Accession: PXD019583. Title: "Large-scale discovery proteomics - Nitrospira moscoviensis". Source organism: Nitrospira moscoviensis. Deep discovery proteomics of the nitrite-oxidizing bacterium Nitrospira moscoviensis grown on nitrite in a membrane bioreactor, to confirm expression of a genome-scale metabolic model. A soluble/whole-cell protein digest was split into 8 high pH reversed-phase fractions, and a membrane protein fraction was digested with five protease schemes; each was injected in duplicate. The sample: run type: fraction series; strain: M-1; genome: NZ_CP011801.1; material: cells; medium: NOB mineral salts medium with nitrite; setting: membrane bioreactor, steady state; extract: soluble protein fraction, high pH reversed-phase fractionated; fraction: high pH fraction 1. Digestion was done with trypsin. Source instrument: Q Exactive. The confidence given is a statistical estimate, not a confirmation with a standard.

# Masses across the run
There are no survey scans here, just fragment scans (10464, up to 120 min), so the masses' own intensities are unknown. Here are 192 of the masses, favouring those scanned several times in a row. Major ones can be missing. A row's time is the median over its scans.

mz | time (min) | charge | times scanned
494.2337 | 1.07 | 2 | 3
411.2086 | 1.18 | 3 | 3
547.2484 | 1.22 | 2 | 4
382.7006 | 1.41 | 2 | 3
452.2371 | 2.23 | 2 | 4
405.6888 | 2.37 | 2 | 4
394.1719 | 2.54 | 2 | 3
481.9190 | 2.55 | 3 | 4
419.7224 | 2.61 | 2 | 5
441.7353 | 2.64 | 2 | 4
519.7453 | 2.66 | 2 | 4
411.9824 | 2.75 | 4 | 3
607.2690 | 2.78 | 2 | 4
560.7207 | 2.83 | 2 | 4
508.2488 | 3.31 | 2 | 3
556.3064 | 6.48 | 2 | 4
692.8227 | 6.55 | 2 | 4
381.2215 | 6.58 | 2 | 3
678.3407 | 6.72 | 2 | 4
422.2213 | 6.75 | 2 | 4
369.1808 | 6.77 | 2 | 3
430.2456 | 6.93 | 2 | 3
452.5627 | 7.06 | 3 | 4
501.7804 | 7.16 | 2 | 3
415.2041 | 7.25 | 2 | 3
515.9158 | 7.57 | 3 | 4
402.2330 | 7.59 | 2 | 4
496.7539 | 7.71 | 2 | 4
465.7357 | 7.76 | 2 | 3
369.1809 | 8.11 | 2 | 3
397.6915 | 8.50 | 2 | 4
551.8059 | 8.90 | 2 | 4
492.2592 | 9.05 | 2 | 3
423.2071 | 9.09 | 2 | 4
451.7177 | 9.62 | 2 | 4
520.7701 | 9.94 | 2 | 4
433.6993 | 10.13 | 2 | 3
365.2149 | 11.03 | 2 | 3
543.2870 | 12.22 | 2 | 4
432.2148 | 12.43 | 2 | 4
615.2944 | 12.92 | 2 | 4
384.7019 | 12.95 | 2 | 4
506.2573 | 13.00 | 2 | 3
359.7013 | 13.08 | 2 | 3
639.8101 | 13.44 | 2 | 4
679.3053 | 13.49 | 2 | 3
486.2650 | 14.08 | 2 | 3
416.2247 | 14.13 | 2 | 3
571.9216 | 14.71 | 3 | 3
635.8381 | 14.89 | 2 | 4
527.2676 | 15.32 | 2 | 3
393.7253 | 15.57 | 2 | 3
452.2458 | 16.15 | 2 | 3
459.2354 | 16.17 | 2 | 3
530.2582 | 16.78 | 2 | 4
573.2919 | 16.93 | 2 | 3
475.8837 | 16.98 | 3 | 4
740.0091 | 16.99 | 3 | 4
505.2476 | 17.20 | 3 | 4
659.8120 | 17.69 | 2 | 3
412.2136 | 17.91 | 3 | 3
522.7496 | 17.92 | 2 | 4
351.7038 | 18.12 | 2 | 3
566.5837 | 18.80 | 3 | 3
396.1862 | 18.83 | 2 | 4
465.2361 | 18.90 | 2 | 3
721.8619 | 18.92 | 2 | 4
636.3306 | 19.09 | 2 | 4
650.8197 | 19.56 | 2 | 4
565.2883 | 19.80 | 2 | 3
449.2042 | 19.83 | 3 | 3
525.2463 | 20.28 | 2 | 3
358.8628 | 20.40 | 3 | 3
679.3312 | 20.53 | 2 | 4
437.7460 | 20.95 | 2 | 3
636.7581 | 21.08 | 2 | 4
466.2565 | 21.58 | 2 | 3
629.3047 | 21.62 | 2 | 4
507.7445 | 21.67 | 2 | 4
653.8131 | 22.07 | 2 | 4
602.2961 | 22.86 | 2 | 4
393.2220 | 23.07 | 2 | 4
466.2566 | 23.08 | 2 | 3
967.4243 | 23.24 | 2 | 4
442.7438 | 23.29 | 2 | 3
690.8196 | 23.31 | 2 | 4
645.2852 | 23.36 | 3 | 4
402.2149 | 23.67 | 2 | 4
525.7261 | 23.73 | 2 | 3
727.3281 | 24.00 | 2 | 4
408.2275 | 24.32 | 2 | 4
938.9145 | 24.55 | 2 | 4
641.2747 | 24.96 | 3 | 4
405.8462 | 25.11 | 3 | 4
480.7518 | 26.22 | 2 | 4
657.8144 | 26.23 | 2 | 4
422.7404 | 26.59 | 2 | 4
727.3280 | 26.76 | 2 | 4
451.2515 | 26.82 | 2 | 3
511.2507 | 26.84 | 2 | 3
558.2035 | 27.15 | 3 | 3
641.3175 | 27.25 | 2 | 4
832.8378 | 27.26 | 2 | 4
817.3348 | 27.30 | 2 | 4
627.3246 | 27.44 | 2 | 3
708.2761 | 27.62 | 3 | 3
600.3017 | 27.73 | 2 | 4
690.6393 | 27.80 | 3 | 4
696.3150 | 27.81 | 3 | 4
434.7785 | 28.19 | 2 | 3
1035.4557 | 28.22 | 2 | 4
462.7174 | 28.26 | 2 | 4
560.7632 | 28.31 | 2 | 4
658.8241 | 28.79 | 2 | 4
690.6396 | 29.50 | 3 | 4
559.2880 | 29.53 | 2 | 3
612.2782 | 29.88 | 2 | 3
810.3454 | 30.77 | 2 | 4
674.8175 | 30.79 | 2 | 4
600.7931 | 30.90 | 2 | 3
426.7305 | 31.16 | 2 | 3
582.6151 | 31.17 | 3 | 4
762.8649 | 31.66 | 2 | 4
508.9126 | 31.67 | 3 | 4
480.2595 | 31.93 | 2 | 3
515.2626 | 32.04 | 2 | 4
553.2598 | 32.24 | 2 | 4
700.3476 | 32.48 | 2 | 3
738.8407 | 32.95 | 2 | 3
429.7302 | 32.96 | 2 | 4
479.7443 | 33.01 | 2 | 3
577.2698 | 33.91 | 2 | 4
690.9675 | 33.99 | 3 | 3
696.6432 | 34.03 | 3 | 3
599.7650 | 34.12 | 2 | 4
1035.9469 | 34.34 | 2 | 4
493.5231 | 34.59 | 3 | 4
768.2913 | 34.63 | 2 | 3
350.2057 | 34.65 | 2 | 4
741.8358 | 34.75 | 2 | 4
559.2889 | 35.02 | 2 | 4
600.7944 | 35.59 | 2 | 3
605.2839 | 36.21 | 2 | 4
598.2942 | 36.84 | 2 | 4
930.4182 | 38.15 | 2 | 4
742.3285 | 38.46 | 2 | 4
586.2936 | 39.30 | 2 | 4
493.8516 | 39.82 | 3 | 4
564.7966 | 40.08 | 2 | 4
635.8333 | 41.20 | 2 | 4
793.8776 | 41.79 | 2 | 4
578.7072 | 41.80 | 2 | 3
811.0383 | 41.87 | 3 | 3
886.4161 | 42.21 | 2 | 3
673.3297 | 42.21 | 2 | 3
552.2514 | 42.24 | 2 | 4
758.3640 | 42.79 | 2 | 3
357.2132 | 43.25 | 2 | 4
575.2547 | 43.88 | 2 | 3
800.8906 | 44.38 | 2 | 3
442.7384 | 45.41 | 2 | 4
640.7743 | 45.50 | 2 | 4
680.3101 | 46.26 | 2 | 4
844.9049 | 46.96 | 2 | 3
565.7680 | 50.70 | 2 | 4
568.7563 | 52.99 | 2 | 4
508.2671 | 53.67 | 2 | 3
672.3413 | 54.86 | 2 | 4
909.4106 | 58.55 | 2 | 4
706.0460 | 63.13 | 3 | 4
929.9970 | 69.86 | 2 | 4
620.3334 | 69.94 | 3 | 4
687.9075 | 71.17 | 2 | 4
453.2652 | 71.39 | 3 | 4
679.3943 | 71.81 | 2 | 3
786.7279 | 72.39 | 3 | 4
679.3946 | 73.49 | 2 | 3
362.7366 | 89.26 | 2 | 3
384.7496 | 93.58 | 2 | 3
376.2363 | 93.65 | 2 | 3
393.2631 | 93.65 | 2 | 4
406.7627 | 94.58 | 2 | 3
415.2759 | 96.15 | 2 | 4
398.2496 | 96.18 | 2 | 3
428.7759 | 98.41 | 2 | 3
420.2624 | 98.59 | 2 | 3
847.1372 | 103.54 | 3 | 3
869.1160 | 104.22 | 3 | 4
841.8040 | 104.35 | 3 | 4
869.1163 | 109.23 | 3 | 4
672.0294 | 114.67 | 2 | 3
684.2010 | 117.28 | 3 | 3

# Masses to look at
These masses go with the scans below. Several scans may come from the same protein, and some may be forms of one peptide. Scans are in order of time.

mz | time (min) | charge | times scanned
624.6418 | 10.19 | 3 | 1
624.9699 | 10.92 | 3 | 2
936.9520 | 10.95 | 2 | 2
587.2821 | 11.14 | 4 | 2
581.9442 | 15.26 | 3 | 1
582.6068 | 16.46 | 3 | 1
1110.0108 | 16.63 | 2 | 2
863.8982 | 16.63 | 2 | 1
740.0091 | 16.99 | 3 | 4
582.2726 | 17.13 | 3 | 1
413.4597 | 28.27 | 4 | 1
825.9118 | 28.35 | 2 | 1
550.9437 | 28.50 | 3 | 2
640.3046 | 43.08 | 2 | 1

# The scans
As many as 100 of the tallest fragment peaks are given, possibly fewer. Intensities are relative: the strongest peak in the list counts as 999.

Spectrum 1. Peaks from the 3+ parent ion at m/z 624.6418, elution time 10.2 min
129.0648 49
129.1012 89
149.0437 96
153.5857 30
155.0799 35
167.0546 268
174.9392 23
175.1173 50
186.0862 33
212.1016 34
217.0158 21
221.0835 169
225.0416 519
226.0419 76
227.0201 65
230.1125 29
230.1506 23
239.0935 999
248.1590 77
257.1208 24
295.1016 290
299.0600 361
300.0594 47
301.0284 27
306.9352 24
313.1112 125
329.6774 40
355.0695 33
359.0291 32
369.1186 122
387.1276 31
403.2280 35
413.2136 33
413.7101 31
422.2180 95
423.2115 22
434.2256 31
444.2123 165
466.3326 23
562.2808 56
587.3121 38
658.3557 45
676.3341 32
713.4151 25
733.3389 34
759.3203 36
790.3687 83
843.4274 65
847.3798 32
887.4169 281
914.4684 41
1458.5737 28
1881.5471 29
Assigned peaks:
* 248.1590 = y2
* 434.2256 = y4
* 562.2808 = y6
* 733.3389 = y8
* 790.3687 = y9
* 887.4169 = y10
* 444.2123 = y10^2
* 587.3121 = b7
* 658.3557 = b8
* 329.6774 = b8^2
* 843.4274 = b10
* 422.2180 = b10^2
* 914.4684 = b11
* 129.1012 = y1-H2O
* 230.1506 = y2-H2O
* 413.2136 = b10-H2O^2
* 413.7101 = b10-NH3^2
* 186.0862 = int(GAG)
* 212.1016 = int(PGG)
* 230.1125 = int(AAS)
* 257.1208 = int(GAQ)
Interpretation: KAASATGAQGAAPGGNGAGETK
Posterior probability: 0.99

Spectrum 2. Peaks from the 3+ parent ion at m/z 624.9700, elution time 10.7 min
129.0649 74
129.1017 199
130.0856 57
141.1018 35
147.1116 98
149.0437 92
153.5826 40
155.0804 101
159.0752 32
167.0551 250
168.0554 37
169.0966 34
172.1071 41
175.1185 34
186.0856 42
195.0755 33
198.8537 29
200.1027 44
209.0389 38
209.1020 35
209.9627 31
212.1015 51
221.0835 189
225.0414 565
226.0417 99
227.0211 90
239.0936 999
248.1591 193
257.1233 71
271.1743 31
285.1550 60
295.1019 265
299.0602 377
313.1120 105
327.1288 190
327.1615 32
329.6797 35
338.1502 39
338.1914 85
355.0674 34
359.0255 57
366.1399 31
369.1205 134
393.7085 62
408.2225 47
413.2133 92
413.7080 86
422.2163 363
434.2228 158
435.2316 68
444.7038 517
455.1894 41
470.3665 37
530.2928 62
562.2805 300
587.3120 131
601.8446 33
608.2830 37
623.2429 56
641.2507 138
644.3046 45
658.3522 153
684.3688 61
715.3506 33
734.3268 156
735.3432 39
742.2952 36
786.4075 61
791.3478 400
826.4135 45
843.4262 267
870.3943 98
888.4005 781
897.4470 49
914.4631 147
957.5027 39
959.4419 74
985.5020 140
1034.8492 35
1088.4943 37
Against scan 1, the neutral mass is about 0.98 Da heavier. The peaks in common include that scan's b8, b8^2, b10, b10^2, b11, y2, y4 and y6. Moved by the same mass, divided by the ion's charge: scan 1's y8 to 734.3268, y9 to 791.3478, y10 to 888.4005, y10^2 to 444.7038.
Assigned peaks:
* 147.1116 = y1
* 248.1591 = y2
* 434.2228 = y4
* 562.2805 = y6
* 734.3268 = y8
* 791.3478 = y9
* 888.4005 = y10
* 444.7038 = y10^2
* 959.4419 = y11
* 608.2830 = y14^2
* 271.1743 = b3
* 530.2928 = b6
* 587.3120 = b7
* 658.3522 = b8
* 329.6797 = b8^2
* 786.4075 = b9
* 393.7085 = b9^2
* 843.4262 = b10
* 422.2163 = b10^2
* 914.4631 = b11
* 985.5020 = b12
* 129.1017 = y1-H2O
* 130.0856 = y1-NH3
* 209.1020 = y4-NH3^2
* 870.3943 = y10-H2O
* 285.1550 = b7-H2O^2
* 413.2133 = b10-H2O^2
* 413.7080 = b10-NH3^2
* 897.4470 = b11-NH3
* 957.5027 = a12
* 129.0649 = int(GA)
* 141.1018 = int(AP-CO)
* 155.0804 = int(PG)
* 159.0752 = int(AS)
* 169.0966 = int(AP)
* 172.1071 = int(AQ-CO)
* 186.0856 = int(QG)
* 200.1027 = int(AQ)
* 212.1015 = int(PGG)
* 257.1233 = int(GAQ)
* 327.1288 = int(PGGN[+0.9840])
* 455.1894 = int(PGGN[+0.9840]GA)
Interpretation: KAASATGAQGAAPGGN[+0.9840]GAGETK
Posterior probability: 0.98

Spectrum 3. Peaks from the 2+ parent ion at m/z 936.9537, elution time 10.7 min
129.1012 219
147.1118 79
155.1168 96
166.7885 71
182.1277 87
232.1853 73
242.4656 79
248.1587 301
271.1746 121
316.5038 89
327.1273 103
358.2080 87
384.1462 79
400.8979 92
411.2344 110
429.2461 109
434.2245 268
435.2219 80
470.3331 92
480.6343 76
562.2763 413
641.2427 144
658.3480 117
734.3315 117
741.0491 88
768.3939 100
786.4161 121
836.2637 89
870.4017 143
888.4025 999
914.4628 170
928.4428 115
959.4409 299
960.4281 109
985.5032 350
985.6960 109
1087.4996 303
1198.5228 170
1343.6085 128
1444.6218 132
The same neutral mass as scan 2, in a different charge state and at about the same time. Shared peaks include that scan's b12, y1, y2, y4, y6, y8, y10 and y11.
Assigned peaks:
* 147.1118 = y1
* 248.1587 = y2
* 434.2245 = y4
* 562.2763 = y6
* 734.3315 = y8
* 888.4025 = y10
* 959.4409 = y11
* 1087.4996 = y13
* 1343.6085 = y16
* 271.1746 = b3
* 358.2080 = b4
* 429.2461 = b5
* 658.3480 = b8
* 786.4161 = b9
* 914.4628 = b11
* 985.5032 = b12
* 129.1012 = y1-H2O
* 870.4017 = y10-H2O
* 1198.5228 = y14-NH3
* 182.1277 = b2-H2O
* 411.2344 = b5-H2O
* 768.3939 = b9-H2O
* 928.4428 = parent-NH3^2
* 327.1273 = int(PGGN[+0.9840])
Interpretation: KAASATGAQGAAPGGN[+0.9840]GAGETK
Posterior probability: 0.98

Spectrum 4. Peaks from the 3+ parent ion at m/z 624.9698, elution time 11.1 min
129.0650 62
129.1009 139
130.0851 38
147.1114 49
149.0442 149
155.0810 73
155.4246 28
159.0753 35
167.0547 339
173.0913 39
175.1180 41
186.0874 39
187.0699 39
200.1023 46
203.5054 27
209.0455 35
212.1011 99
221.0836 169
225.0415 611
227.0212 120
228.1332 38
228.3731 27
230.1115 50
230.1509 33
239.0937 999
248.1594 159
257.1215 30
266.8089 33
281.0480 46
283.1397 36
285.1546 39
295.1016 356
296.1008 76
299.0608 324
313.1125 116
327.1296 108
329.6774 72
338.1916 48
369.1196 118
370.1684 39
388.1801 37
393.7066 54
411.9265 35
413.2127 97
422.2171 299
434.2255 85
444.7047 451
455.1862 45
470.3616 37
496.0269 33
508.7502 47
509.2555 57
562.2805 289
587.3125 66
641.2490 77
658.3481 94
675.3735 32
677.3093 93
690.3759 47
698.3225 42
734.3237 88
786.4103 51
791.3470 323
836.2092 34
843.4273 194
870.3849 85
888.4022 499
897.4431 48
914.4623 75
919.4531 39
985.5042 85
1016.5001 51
The same precursor as scan 2 and at about the same time. Recurring here: that scan's y1, y2, y4, y6, y8, y9, y10 and y10^2.
Assigned peaks:
* 147.1114 = y1
* 248.1594 = y2
* 434.2255 = y4
* 562.2805 = y6
* 677.3093 = y7
* 734.3237 = y8
* 791.3470 = y9
* 888.4022 = y10
* 444.7047 = y10^2
* 587.3125 = b7
* 658.3481 = b8
* 329.6774 = b8^2
* 786.4103 = b9
* 393.7066 = b9^2
* 843.4273 = b10
* 422.2171 = b10^2
* 914.4623 = b11
* 985.5042 = b12
* 129.1009 = y1-H2O
* 130.0851 = y1-NH3
* 230.1509 = y2-H2O
* 870.3849 = y10-H2O
* 285.1546 = b7-H2O^2
* 413.2127 = b10-H2O^2
* 897.4431 = b11-NH3
* 186.0874 = int(GAG)
* 200.1023 = int(GAA)
* 212.1011 = int(PGG)
* 230.1115 = int(AAS)
* 257.1215 = int(GAQ)
* 283.1397 = int(APGG)
* 327.1296 = int(PGGN[+0.9840])
* 455.1862 = int(PGGN[+0.9840]GA)
Interpretation: KAASATGAQGAAPGGN[+0.9840]GAGETK
Posterior probability: 0.99

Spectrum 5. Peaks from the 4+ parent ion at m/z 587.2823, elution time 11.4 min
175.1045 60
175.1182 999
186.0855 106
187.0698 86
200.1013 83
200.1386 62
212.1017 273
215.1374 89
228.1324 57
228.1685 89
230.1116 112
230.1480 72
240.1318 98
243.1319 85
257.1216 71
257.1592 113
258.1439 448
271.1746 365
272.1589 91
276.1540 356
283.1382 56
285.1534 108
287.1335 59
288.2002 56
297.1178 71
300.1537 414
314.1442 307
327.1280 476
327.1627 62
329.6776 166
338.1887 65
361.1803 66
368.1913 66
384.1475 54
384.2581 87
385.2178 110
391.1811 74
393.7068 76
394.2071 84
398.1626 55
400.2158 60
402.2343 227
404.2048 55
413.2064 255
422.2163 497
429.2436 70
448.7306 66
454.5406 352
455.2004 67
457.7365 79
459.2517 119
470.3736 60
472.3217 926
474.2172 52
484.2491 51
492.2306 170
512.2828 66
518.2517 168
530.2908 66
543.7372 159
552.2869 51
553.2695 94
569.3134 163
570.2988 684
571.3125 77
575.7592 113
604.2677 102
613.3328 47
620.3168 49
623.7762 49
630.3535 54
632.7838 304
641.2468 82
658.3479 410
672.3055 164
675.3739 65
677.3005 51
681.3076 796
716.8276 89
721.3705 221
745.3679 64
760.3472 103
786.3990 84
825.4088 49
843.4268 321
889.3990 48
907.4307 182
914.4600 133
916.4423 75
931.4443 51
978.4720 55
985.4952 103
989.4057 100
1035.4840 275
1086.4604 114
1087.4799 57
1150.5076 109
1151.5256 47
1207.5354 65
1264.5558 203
Against scan 3, the neutral mass is about 473.21 Da heavier. Recurring here: scan 3's b3, b5, b8, b9, b11 and b12. Moved by the same mass: that scan's y1 to 620.3168 (y5 here), y2 to 721.3705 (y6 here), y4 to 907.4307 (y8 here), y6 to 1035.4840 (y10 here), y8 to 1207.5354 (y12 here).
Assigned peaks:
* 276.1540 = y2
* 391.1811 = y3
* 492.2306 = y4
* 620.3168 = y5
* 721.3705 = y6
* 907.4307 = y8
* 978.4720 = y9
* 1035.4840 = y10
* 518.2517 = y10^2
* 1150.5076 = y11
* 575.7592 = y11^2
* 1207.5354 = y12
* 604.2677 = y12^2
* 1264.5558 = y13
* 632.7838 = y13^2
* 681.3076 = y14^2
* 454.5406 = y14^3
* 716.8276 = y15^2
* 200.1386 = b2
* 271.1746 = b3
* 429.2436 = b5
* 530.2908 = b6
* 658.3479 = b8
* 329.6776 = b8^2
* 786.3990 = b9
* 393.7068 = b9^2
* 843.4268 = b10
* 422.2163 = b10^2
* 914.4600 = b11
* 457.7365 = b11^2
* 985.4952 = b12
* 570.2988 = b14^2
* 258.1439 = y2-H2O
* 474.2172 = y4-H2O
* 623.7762 = y13-H2O^2
* 672.3055 = y14-H2O^2
* 512.2828 = b6-H2O
* 285.1534 = b7-H2O^2
* 825.4088 = b10-H2O
* 413.2064 = b10-H2O^2
* 448.7306 = b11-H2O^2
* 484.2491 = b12-H2O^2
* 630.3535 = a8
* 186.0855 = int(QG)
* 187.0698 = int(GE)
* 200.1013 = int(AQ)
* 212.1017 = int(PGG)
* 230.1116 = int(AAS)
* 230.1480 = int(TK)
* 240.1318 = int(AAP)
* 257.1216 = int(GAQ)
* 283.1382 = int(APGG)
* 314.1442 = int(GAQG)
* 327.1280 = int(PGGN[+0.9840])
* 384.1475 = int(PGGN[+0.9840]G)
Interpretation: KAASATGAQGAAPGGN[+0.9840]GAGETKTDEK
Posterior probability: 0.99

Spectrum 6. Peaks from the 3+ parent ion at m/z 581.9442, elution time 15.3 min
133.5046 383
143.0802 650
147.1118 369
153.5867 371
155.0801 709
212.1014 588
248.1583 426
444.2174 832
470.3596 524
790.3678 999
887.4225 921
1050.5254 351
Against scan 1, the neutral mass is about 128.09 Da lighter. Shared peaks include scan 1's y2, y9, y10 and y10^2.
Assigned peaks:
* 147.1118 = y1
* 248.1583 = y2
* 790.3678 = y9
* 887.4225 = y10
* 444.2174 = y10^2
* 143.0802 = b2
* 212.1014 = b3-H2O
* 155.0801 = int(PG)
Interpretation: AASATGAQGAAPGGNGAGETK
Posterior probability: 0.90

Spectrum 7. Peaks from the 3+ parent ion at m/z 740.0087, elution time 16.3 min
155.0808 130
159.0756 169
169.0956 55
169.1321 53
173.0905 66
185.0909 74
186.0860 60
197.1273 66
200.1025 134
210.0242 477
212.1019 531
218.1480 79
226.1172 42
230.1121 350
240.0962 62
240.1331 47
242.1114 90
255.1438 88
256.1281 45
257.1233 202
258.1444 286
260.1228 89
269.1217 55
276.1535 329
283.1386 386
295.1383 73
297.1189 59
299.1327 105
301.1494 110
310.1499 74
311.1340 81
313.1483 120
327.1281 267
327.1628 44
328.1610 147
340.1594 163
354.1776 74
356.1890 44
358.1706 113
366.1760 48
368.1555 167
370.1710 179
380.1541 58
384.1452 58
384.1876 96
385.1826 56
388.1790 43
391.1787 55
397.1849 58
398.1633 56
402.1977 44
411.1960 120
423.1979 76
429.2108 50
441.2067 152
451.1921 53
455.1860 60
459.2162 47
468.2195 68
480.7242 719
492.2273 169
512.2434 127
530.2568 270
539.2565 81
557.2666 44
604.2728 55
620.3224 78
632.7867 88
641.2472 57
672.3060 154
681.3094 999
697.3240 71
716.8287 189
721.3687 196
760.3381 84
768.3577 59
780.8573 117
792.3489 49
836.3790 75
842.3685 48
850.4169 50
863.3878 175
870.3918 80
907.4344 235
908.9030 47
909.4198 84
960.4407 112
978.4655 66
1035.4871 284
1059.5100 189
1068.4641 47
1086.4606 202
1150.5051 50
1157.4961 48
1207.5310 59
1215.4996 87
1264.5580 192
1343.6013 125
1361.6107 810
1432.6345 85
Against scan 5, this peptide measures about 128.10 Da lighter. Recurring here: scan 5's y10, y11, y12, y12^2, y13, y13^2, y14^2 and y15^2. Shifted by that mass: scan 5's b5 to 301.1494 (b4 here), b6 to 402.1977 (b5 here), b8 to 530.2568 (b7 here).
Assigned peaks:
* 276.1535 = y2
* 391.1787 = y3
* 492.2273 = y4
* 620.3224 = y5
* 721.3687 = y6
* 850.4169 = y7
* 907.4344 = y8
* 978.4655 = y9
* 1035.4871 = y10
* 1150.5051 = y11
* 1207.5310 = y12
* 604.2728 = y12^2
* 1264.5580 = y13
* 632.7867 = y13^2
* 1361.6107 = y14
* 681.3094 = y14^2
* 1432.6345 = y15
* 716.8287 = y15^2
* 780.8573 = y17^2
* 908.9030 = y20^2
* 230.1121 = b3
* 301.1494 = b4
* 402.1977 = b5
* 459.2162 = b6
* 530.2568 = b7
* 258.1444 = y2-H2O
* 1343.6013 = y14-H2O
* 672.3060 = y14-H2O^2
* 836.3790 = y18-NH3^2
* 212.1019 = b3-H2O
* 283.1386 = b4-H2O
* 384.1876 = b5-H2O
* 441.2067 = b6-H2O
* 512.2434 = b7-H2O
* 697.3240 = b9-H2O
* 768.3577 = b10-H2O
* 155.0808 = int(PG)
* 159.0756 = int(AS)
* 169.0956 = int(AP)
* 173.0905 = int(AT)
* 186.0860 = int(QG)
* 200.1025 = int(AQ)
* 226.1172 = int(APG)
* 240.1331 = int(AAP)
* 242.1114 = int(SAT-H2O)
* 257.1233 = int(GAQ)
* 260.1228 = int(SAT)
* 327.1281 = int(PGGN[+0.9840])
* 328.1610 = int(AQGA)
* 358.1706 = int(TGAQ)
* 455.1860 = int(PGGN[+0.9840]GA)
Interpretation: AASATGAQGAAPGGN[+0.9840]GAGETKTDEK
Posterior probability: 0.98

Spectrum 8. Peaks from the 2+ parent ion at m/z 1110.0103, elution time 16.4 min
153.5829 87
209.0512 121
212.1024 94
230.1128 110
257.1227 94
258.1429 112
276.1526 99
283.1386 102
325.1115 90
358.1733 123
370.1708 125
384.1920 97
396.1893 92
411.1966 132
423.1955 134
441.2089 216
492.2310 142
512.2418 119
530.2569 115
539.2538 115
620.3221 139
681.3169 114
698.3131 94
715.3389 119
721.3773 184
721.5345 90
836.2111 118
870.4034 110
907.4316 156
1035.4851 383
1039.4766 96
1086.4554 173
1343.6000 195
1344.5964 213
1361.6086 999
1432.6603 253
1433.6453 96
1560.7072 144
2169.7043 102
Assigned peaks:
* 276.1526 = y2
* 492.2310 = y4
* 620.3221 = y5
* 721.3773 = y6
* 907.4316 = y8
* 1035.4851 = y10
* 1361.6086 = y14
* 681.3169 = y14^2
* 1432.6603 = y15
* 1560.7072 = y17
* 230.1128 = b3
* 530.2569 = b7
* 715.3389 = b9
* 258.1429 = y2-H2O
* 1343.6000 = y14-H2O
* 1344.5964 = y14-NH3
* 212.1024 = b3-H2O
* 283.1386 = b4-H2O
* 384.1920 = b5-H2O
* 441.2089 = b6-H2O
* 512.2418 = b7-H2O
* 698.3131 = b9-NH3
* 257.1227 = int(GAQ)
* 358.1733 = int(TGAQ)
Interpretation: AASATGAQGAAPGGN[+0.9840]GAGETKTDEK with an M+1 precursor
Posterior probability: 0.90

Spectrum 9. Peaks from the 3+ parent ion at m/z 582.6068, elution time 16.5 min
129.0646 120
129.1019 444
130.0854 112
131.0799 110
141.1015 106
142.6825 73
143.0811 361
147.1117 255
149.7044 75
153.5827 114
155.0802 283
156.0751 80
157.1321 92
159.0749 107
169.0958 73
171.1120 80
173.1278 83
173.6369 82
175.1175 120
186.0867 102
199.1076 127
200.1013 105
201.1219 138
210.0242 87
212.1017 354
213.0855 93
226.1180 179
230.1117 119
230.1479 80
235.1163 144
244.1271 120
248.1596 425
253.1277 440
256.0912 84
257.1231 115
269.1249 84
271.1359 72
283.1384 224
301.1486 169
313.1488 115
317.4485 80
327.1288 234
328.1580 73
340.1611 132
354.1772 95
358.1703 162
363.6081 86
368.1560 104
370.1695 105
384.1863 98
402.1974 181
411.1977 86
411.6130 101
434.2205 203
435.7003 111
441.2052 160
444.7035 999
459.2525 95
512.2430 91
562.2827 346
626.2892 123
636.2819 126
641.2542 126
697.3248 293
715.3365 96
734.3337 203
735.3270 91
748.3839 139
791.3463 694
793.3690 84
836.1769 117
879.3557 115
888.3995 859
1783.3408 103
Assigned peaks:
* 147.1117 = y1
* 248.1596 = y2
* 434.2205 = y4
* 253.1277 = y5^2
* 562.2827 = y6
* 734.3337 = y8
* 791.3463 = y9
* 888.3995 = y10
* 444.7035 = y10^2
* 143.0811 = b2
* 230.1117 = b3
* 301.1486 = b4
* 402.1974 = b5
* 715.3365 = b9
* 129.1019 = y1-H2O
* 130.0854 = y1-NH3
* 230.1479 = y2-H2O
* 244.1271 = y5-H2O^2
* 435.7003 = y10-H2O^2
* 212.1017 = b3-H2O
* 283.1384 = b4-H2O
* 384.1863 = b5-H2O
* 441.2052 = b6-H2O
* 512.2430 = b7-H2O
* 697.3248 = b9-H2O
* 129.0646 = int(GA)
* 131.0799 = int(AS-CO)
* 141.1015 = int(AP-CO)
* 155.0802 = int(PG)
* 159.0749 = int(AS)
* 169.0958 = int(AP)
* 186.0867 = int(QG)
* 200.1013 = int(AQ)
* 226.1180 = int(APG)
* 257.1231 = int(GAQ)
* 327.1288 = int(PGGN[+0.9840])
* 328.1580 = int(AQGA)
* 358.1703 = int(TGAQ)
Interpretation: AASATGAQGAAPGGN[+0.9840]GAGETK with an M+1 precursor
Posterior probability: 0.90

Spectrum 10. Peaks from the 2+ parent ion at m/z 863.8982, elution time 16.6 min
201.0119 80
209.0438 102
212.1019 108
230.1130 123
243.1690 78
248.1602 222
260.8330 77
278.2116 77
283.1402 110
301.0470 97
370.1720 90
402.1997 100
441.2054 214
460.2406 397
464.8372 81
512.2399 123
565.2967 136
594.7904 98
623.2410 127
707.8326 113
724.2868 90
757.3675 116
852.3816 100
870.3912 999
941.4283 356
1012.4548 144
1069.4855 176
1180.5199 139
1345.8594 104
Assigned peaks:
* 248.1602 = y2
* 870.3912 = y10
* 941.4283 = y11
* 1012.4548 = y12
* 1069.4855 = y13
* 230.1130 = b3
* 402.1997 = b5
* 852.3816 = y10-H2O
* 1180.5199 = y14-NH3
* 212.1019 = b3-H2O
* 283.1402 = b4-H2O
* 441.2054 = b6-H2O
* 512.2399 = b7-H2O
Interpretation: AASATGAQGAAPGGN[-17.0265]GAGETK
Posterior probability: 0.35

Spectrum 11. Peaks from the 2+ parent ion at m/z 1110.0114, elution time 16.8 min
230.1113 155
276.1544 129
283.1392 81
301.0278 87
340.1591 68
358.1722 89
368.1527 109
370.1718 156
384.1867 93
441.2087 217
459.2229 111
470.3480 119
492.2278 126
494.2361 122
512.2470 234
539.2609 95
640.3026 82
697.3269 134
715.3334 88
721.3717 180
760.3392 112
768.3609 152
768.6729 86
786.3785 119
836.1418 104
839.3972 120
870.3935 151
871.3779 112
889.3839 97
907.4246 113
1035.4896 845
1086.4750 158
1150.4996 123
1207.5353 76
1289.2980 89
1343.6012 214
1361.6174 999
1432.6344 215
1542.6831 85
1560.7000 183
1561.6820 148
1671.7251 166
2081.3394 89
Assigned peaks:
* 276.1544 = y2
* 492.2278 = y4
* 721.3717 = y6
* 907.4246 = y8
* 1035.4896 = y10
* 1150.4996 = y11
* 1207.5353 = y12
* 1361.6174 = y14
* 1432.6344 = y15
* 1560.7000 = y17
* 230.1113 = b3
* 459.2229 = b6
* 715.3334 = b9
* 786.3785 = b10
* 1343.6012 = y14-H2O
* 1542.6831 = y17-H2O
* 1671.7251 = y18-NH3
* 283.1392 = b4-H2O
* 384.1867 = b5-H2O
* 441.2087 = b6-H2O
* 512.2470 = b7-H2O
* 640.3026 = b8-H2O
* 697.3269 = b9-H2O
* 768.3609 = b10-H2O
* 839.3972 = b11-H2O
* 358.1722 = int(TGAQ)
Interpretation: AASATGAQGAAPGGN[+0.9840]GAGETKTDEK with an M+1 precursor
Posterior probability: 0.90

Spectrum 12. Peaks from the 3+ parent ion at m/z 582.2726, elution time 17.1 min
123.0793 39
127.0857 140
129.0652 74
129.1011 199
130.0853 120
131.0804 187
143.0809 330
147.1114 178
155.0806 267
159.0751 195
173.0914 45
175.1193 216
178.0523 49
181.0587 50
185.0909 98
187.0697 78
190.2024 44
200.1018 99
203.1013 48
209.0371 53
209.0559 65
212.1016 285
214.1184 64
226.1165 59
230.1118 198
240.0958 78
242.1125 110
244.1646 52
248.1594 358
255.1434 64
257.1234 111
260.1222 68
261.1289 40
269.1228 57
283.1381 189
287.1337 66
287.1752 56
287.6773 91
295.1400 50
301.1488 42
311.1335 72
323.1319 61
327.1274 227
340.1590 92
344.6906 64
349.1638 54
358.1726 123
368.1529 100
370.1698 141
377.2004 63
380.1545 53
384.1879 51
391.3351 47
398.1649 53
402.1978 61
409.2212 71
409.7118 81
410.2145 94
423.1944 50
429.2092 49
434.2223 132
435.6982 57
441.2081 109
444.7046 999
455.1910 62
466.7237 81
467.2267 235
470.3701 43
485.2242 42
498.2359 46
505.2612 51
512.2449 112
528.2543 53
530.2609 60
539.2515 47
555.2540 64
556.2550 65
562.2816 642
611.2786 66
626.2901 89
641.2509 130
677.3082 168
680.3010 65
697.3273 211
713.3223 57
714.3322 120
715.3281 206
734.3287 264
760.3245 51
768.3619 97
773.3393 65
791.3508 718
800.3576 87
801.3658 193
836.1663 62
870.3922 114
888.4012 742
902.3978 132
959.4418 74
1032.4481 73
Relative to scan 6, the neutral mass is about 0.99 Da heavier. Recurring here: that scan's b2, y1 and y2. Shifted by that mass, divided by the ion's charge: that scan's y9 to 791.3508, y10 to 888.4012, y10^2 to 444.7046.
Assigned peaks:
* 147.1114 = y1
* 248.1594 = y2
* 377.2004 = y3
* 434.2223 = y4
* 505.2612 = y5
* 562.2816 = y6
* 677.3082 = y7
* 734.3287 = y8
* 791.3508 = y9
* 888.4012 = y10
* 444.7046 = y10^2
* 959.4418 = y11
* 143.0809 = b2
* 230.1118 = b3
* 301.1488 = b4
* 402.1978 = b5
* 530.2609 = b7
* 715.3281 = b9
* 129.1011 = y1-H2O
* 130.0853 = y1-NH3
* 773.3393 = y9-H2O
* 870.3922 = y10-H2O
* 435.6982 = y10-H2O^2
* 212.1016 = b3-H2O
* 283.1381 = b4-H2O
* 384.1879 = b5-H2O
* 441.2081 = b6-H2O
* 512.2449 = b7-H2O
* 697.3273 = b9-H2O
* 768.3619 = b10-H2O
* 127.0857 = int(PG-CO)
* 129.0652 = int(GA)
* 131.0804 = int(AS-CO)
* 155.0806 = int(PG)
* 159.0751 = int(AS)
* 173.0914 = int(AT)
* 187.0697 = int(GE)
* 200.1018 = int(AQ)
* 226.1165 = int(APG)
* 242.1125 = int(SAT-H2O)
* 257.1234 = int(GAQ)
* 260.1222 = int(SAT)
* 327.1274 = int(PGGN[+0.9840])
* 358.1726 = int(TGAQ)
Interpretation: AASATGAQGAAPGGN[+0.9840]GAGETK
Posterior probability: 0.99

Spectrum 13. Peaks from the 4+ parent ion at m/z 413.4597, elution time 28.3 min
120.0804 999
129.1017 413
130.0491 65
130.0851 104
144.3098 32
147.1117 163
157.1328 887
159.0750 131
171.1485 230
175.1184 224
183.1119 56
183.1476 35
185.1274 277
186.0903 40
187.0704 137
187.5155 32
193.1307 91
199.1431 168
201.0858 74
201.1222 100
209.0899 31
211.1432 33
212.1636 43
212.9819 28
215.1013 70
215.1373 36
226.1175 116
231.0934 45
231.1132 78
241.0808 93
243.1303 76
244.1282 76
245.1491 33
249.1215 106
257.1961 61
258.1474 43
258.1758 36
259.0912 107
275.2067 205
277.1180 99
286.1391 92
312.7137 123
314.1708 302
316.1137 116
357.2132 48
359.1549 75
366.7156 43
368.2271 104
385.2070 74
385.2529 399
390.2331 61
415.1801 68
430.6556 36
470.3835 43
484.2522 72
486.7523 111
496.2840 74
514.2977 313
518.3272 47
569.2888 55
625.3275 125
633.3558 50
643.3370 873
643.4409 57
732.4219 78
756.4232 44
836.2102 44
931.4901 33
Assigned peaks:
* 147.1117 = y1
* 275.2067 = y2
* 390.2331 = y3
* 518.3272 = y4
* 633.3558 = y5
* 732.4219 = y6
* 366.7156 = y6^2
* 569.2888 = y9^2
* 199.1431 = b2
* 314.1708 = b3
* 385.2070 = b4
* 129.1017 = y1-H2O
* 130.0851 = y1-NH3
* 257.1961 = y2-H2O
* 486.7523 = y8-H2O^2
* 171.1485 = a2
* 357.2132 = a4
* 286.1391 = int(VDA)
* 316.1137 = int(DAE)
* 359.1549 = int(DKD)
* 415.1801 = int(VDAE)
* 120.0804 = imm(F)
Interpretation: VVDAEFEEVDKDKK
Posterior probability: 0.99

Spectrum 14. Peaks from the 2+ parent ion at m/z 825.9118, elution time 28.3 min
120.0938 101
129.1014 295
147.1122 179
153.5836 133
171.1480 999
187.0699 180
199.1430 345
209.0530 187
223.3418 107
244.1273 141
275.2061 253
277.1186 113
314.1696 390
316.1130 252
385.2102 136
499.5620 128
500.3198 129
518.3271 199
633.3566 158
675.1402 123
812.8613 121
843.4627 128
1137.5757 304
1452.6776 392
Same neutral mass as scan 13, in a different charge state and at about the same time. Shared peaks include that scan's b2, b3, b4, y1, y2, y4 and y5.
Assigned peaks:
* 147.1122 = y1
* 275.2061 = y2
* 518.3271 = y4
* 633.3566 = y5
* 1137.5757 = y9
* 1452.6776 = y12
* 199.1430 = b2
* 314.1696 = b3
* 385.2102 = b4
* 129.1014 = y1-H2O
* 500.3198 = y4-H2O
* 171.1480 = a2
* 187.0699 = int(DA)
* 244.1273 = int(DK)
* 277.1186 = int(EF)
* 316.1130 = int(DAE)
Interpretation: VVDAEFEEVDKDKK
Posterior probability: 0.99

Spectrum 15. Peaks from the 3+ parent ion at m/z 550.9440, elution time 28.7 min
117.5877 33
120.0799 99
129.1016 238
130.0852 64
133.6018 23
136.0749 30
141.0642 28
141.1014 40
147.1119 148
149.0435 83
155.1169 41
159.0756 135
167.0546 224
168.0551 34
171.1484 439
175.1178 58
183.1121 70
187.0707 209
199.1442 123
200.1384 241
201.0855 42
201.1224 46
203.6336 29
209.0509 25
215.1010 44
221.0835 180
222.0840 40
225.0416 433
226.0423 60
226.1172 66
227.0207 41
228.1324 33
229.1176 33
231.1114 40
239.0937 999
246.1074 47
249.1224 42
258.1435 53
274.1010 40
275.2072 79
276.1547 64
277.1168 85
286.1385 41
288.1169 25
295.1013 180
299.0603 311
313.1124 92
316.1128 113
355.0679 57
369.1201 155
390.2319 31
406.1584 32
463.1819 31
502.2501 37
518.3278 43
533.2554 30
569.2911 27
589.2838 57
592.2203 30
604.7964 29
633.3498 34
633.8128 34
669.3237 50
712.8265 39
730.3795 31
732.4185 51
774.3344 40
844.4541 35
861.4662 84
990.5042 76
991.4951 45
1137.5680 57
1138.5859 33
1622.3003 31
Same neutral mass as scan 13, at another charge and at about the same time. Shared peaks include that scan's b2, y1, y2, y3, y4, y5, y6 and y9^2.
Assigned peaks:
* 147.1119 = y1
* 275.2072 = y2
* 390.2319 = y3
* 518.3278 = y4
* 633.3498 = y5
* 732.4185 = y6
* 861.4662 = y7
* 990.5042 = y8
* 1137.5680 = y9
* 569.2911 = y9^2
* 633.8128 = y10^2
* 669.3237 = y11^2
* 199.1442 = b2
* 129.1016 = y1-H2O
* 130.0852 = y1-NH3
* 844.4541 = y7-NH3
* 171.1484 = a2
* 286.1385 = int(VDA)
* 316.1128 = int(DAE)
* 406.1584 = int(EFE)
* 463.1819 = int(DAEF)
* 120.0799 = imm(F)
Interpretation: VVDAEFEEVDKDKK
Posterior probability: 0.99

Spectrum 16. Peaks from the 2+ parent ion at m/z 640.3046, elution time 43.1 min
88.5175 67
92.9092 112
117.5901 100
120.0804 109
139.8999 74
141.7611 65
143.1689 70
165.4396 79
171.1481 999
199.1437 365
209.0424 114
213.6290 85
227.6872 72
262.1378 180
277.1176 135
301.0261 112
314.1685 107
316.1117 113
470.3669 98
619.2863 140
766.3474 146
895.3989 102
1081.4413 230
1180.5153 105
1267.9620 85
Compared with scan 14, this peptide measures about 371.21 Da lighter. Shared peaks include scan 14's b2 and b3. Moved by the same mass: that scan's y5 to 262.1378 (y2 here), y9 to 766.3474 (y6 here), y12 to 1081.4413 (y9 here).
Assigned peaks:
* 262.1378 = y2
* 619.2863 = y5
* 766.3474 = y6
* 895.3989 = y7
* 1081.4413 = y9
* 1180.5153 = y10
* 199.1437 = b2
* 314.1685 = b3
* 171.1481 = a2
* 277.1176 = int(EF)
* 316.1117 = int(DAE)
* 120.0804 = imm(F)
Interpretation: VVDAEFEEVDK
Posterior probability: 0.99

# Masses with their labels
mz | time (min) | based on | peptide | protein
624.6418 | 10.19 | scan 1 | KAASATGAQGAAPGGNGAGETK | dnaK
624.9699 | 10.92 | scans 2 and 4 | KAASATGAQGAAPGGN[+0.9840]GAGETK | dnaK
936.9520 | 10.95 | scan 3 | KAASATGAQGAAPGGN[+0.9840]GAGETK | dnaK
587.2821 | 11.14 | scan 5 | KAASATGAQGAAPGGN[+0.9840]GAGETKTDEK | dnaK
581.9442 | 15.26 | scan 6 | AASATGAQGAAPGGNGAGETK | dnaK
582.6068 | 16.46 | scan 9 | AASATGAQGAAPGGN[+0.9840]GAGETK with an M+1 precursor | dnaK
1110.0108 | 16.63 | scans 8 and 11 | AASATGAQGAAPGGN[+0.9840]GAGETKTDEK with an M+1 precursor | dnaK
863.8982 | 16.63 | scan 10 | AASATGAQGAAPGGN[-17.0265]GAGETK (only a guess) | dnaK, if the peptide is right
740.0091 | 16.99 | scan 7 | AASATGAQGAAPGGN[+0.9840]GAGETKTDEK | dnaK
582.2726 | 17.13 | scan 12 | AASATGAQGAAPGGN[+0.9840]GAGETK | dnaK
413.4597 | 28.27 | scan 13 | VVDAEFEEVDKDKK | dnaK
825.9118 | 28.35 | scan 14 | VVDAEFEEVDKDKK | dnaK
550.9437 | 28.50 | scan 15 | VVDAEFEEVDKDKK | dnaK
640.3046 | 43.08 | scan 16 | VVDAEFEEVDK | dnaK

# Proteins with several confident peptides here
- Scans 1, 2, 3, 4, 5, 6, 7, 8, 9, 11, 12, 13, 14, 15 and 16: 6 peptides of Chaperone protein DnaK (dnaK, A0A0K2GDF1). These scans cover residues 600-639 of its 639 residues. Scan 10 may belong here too.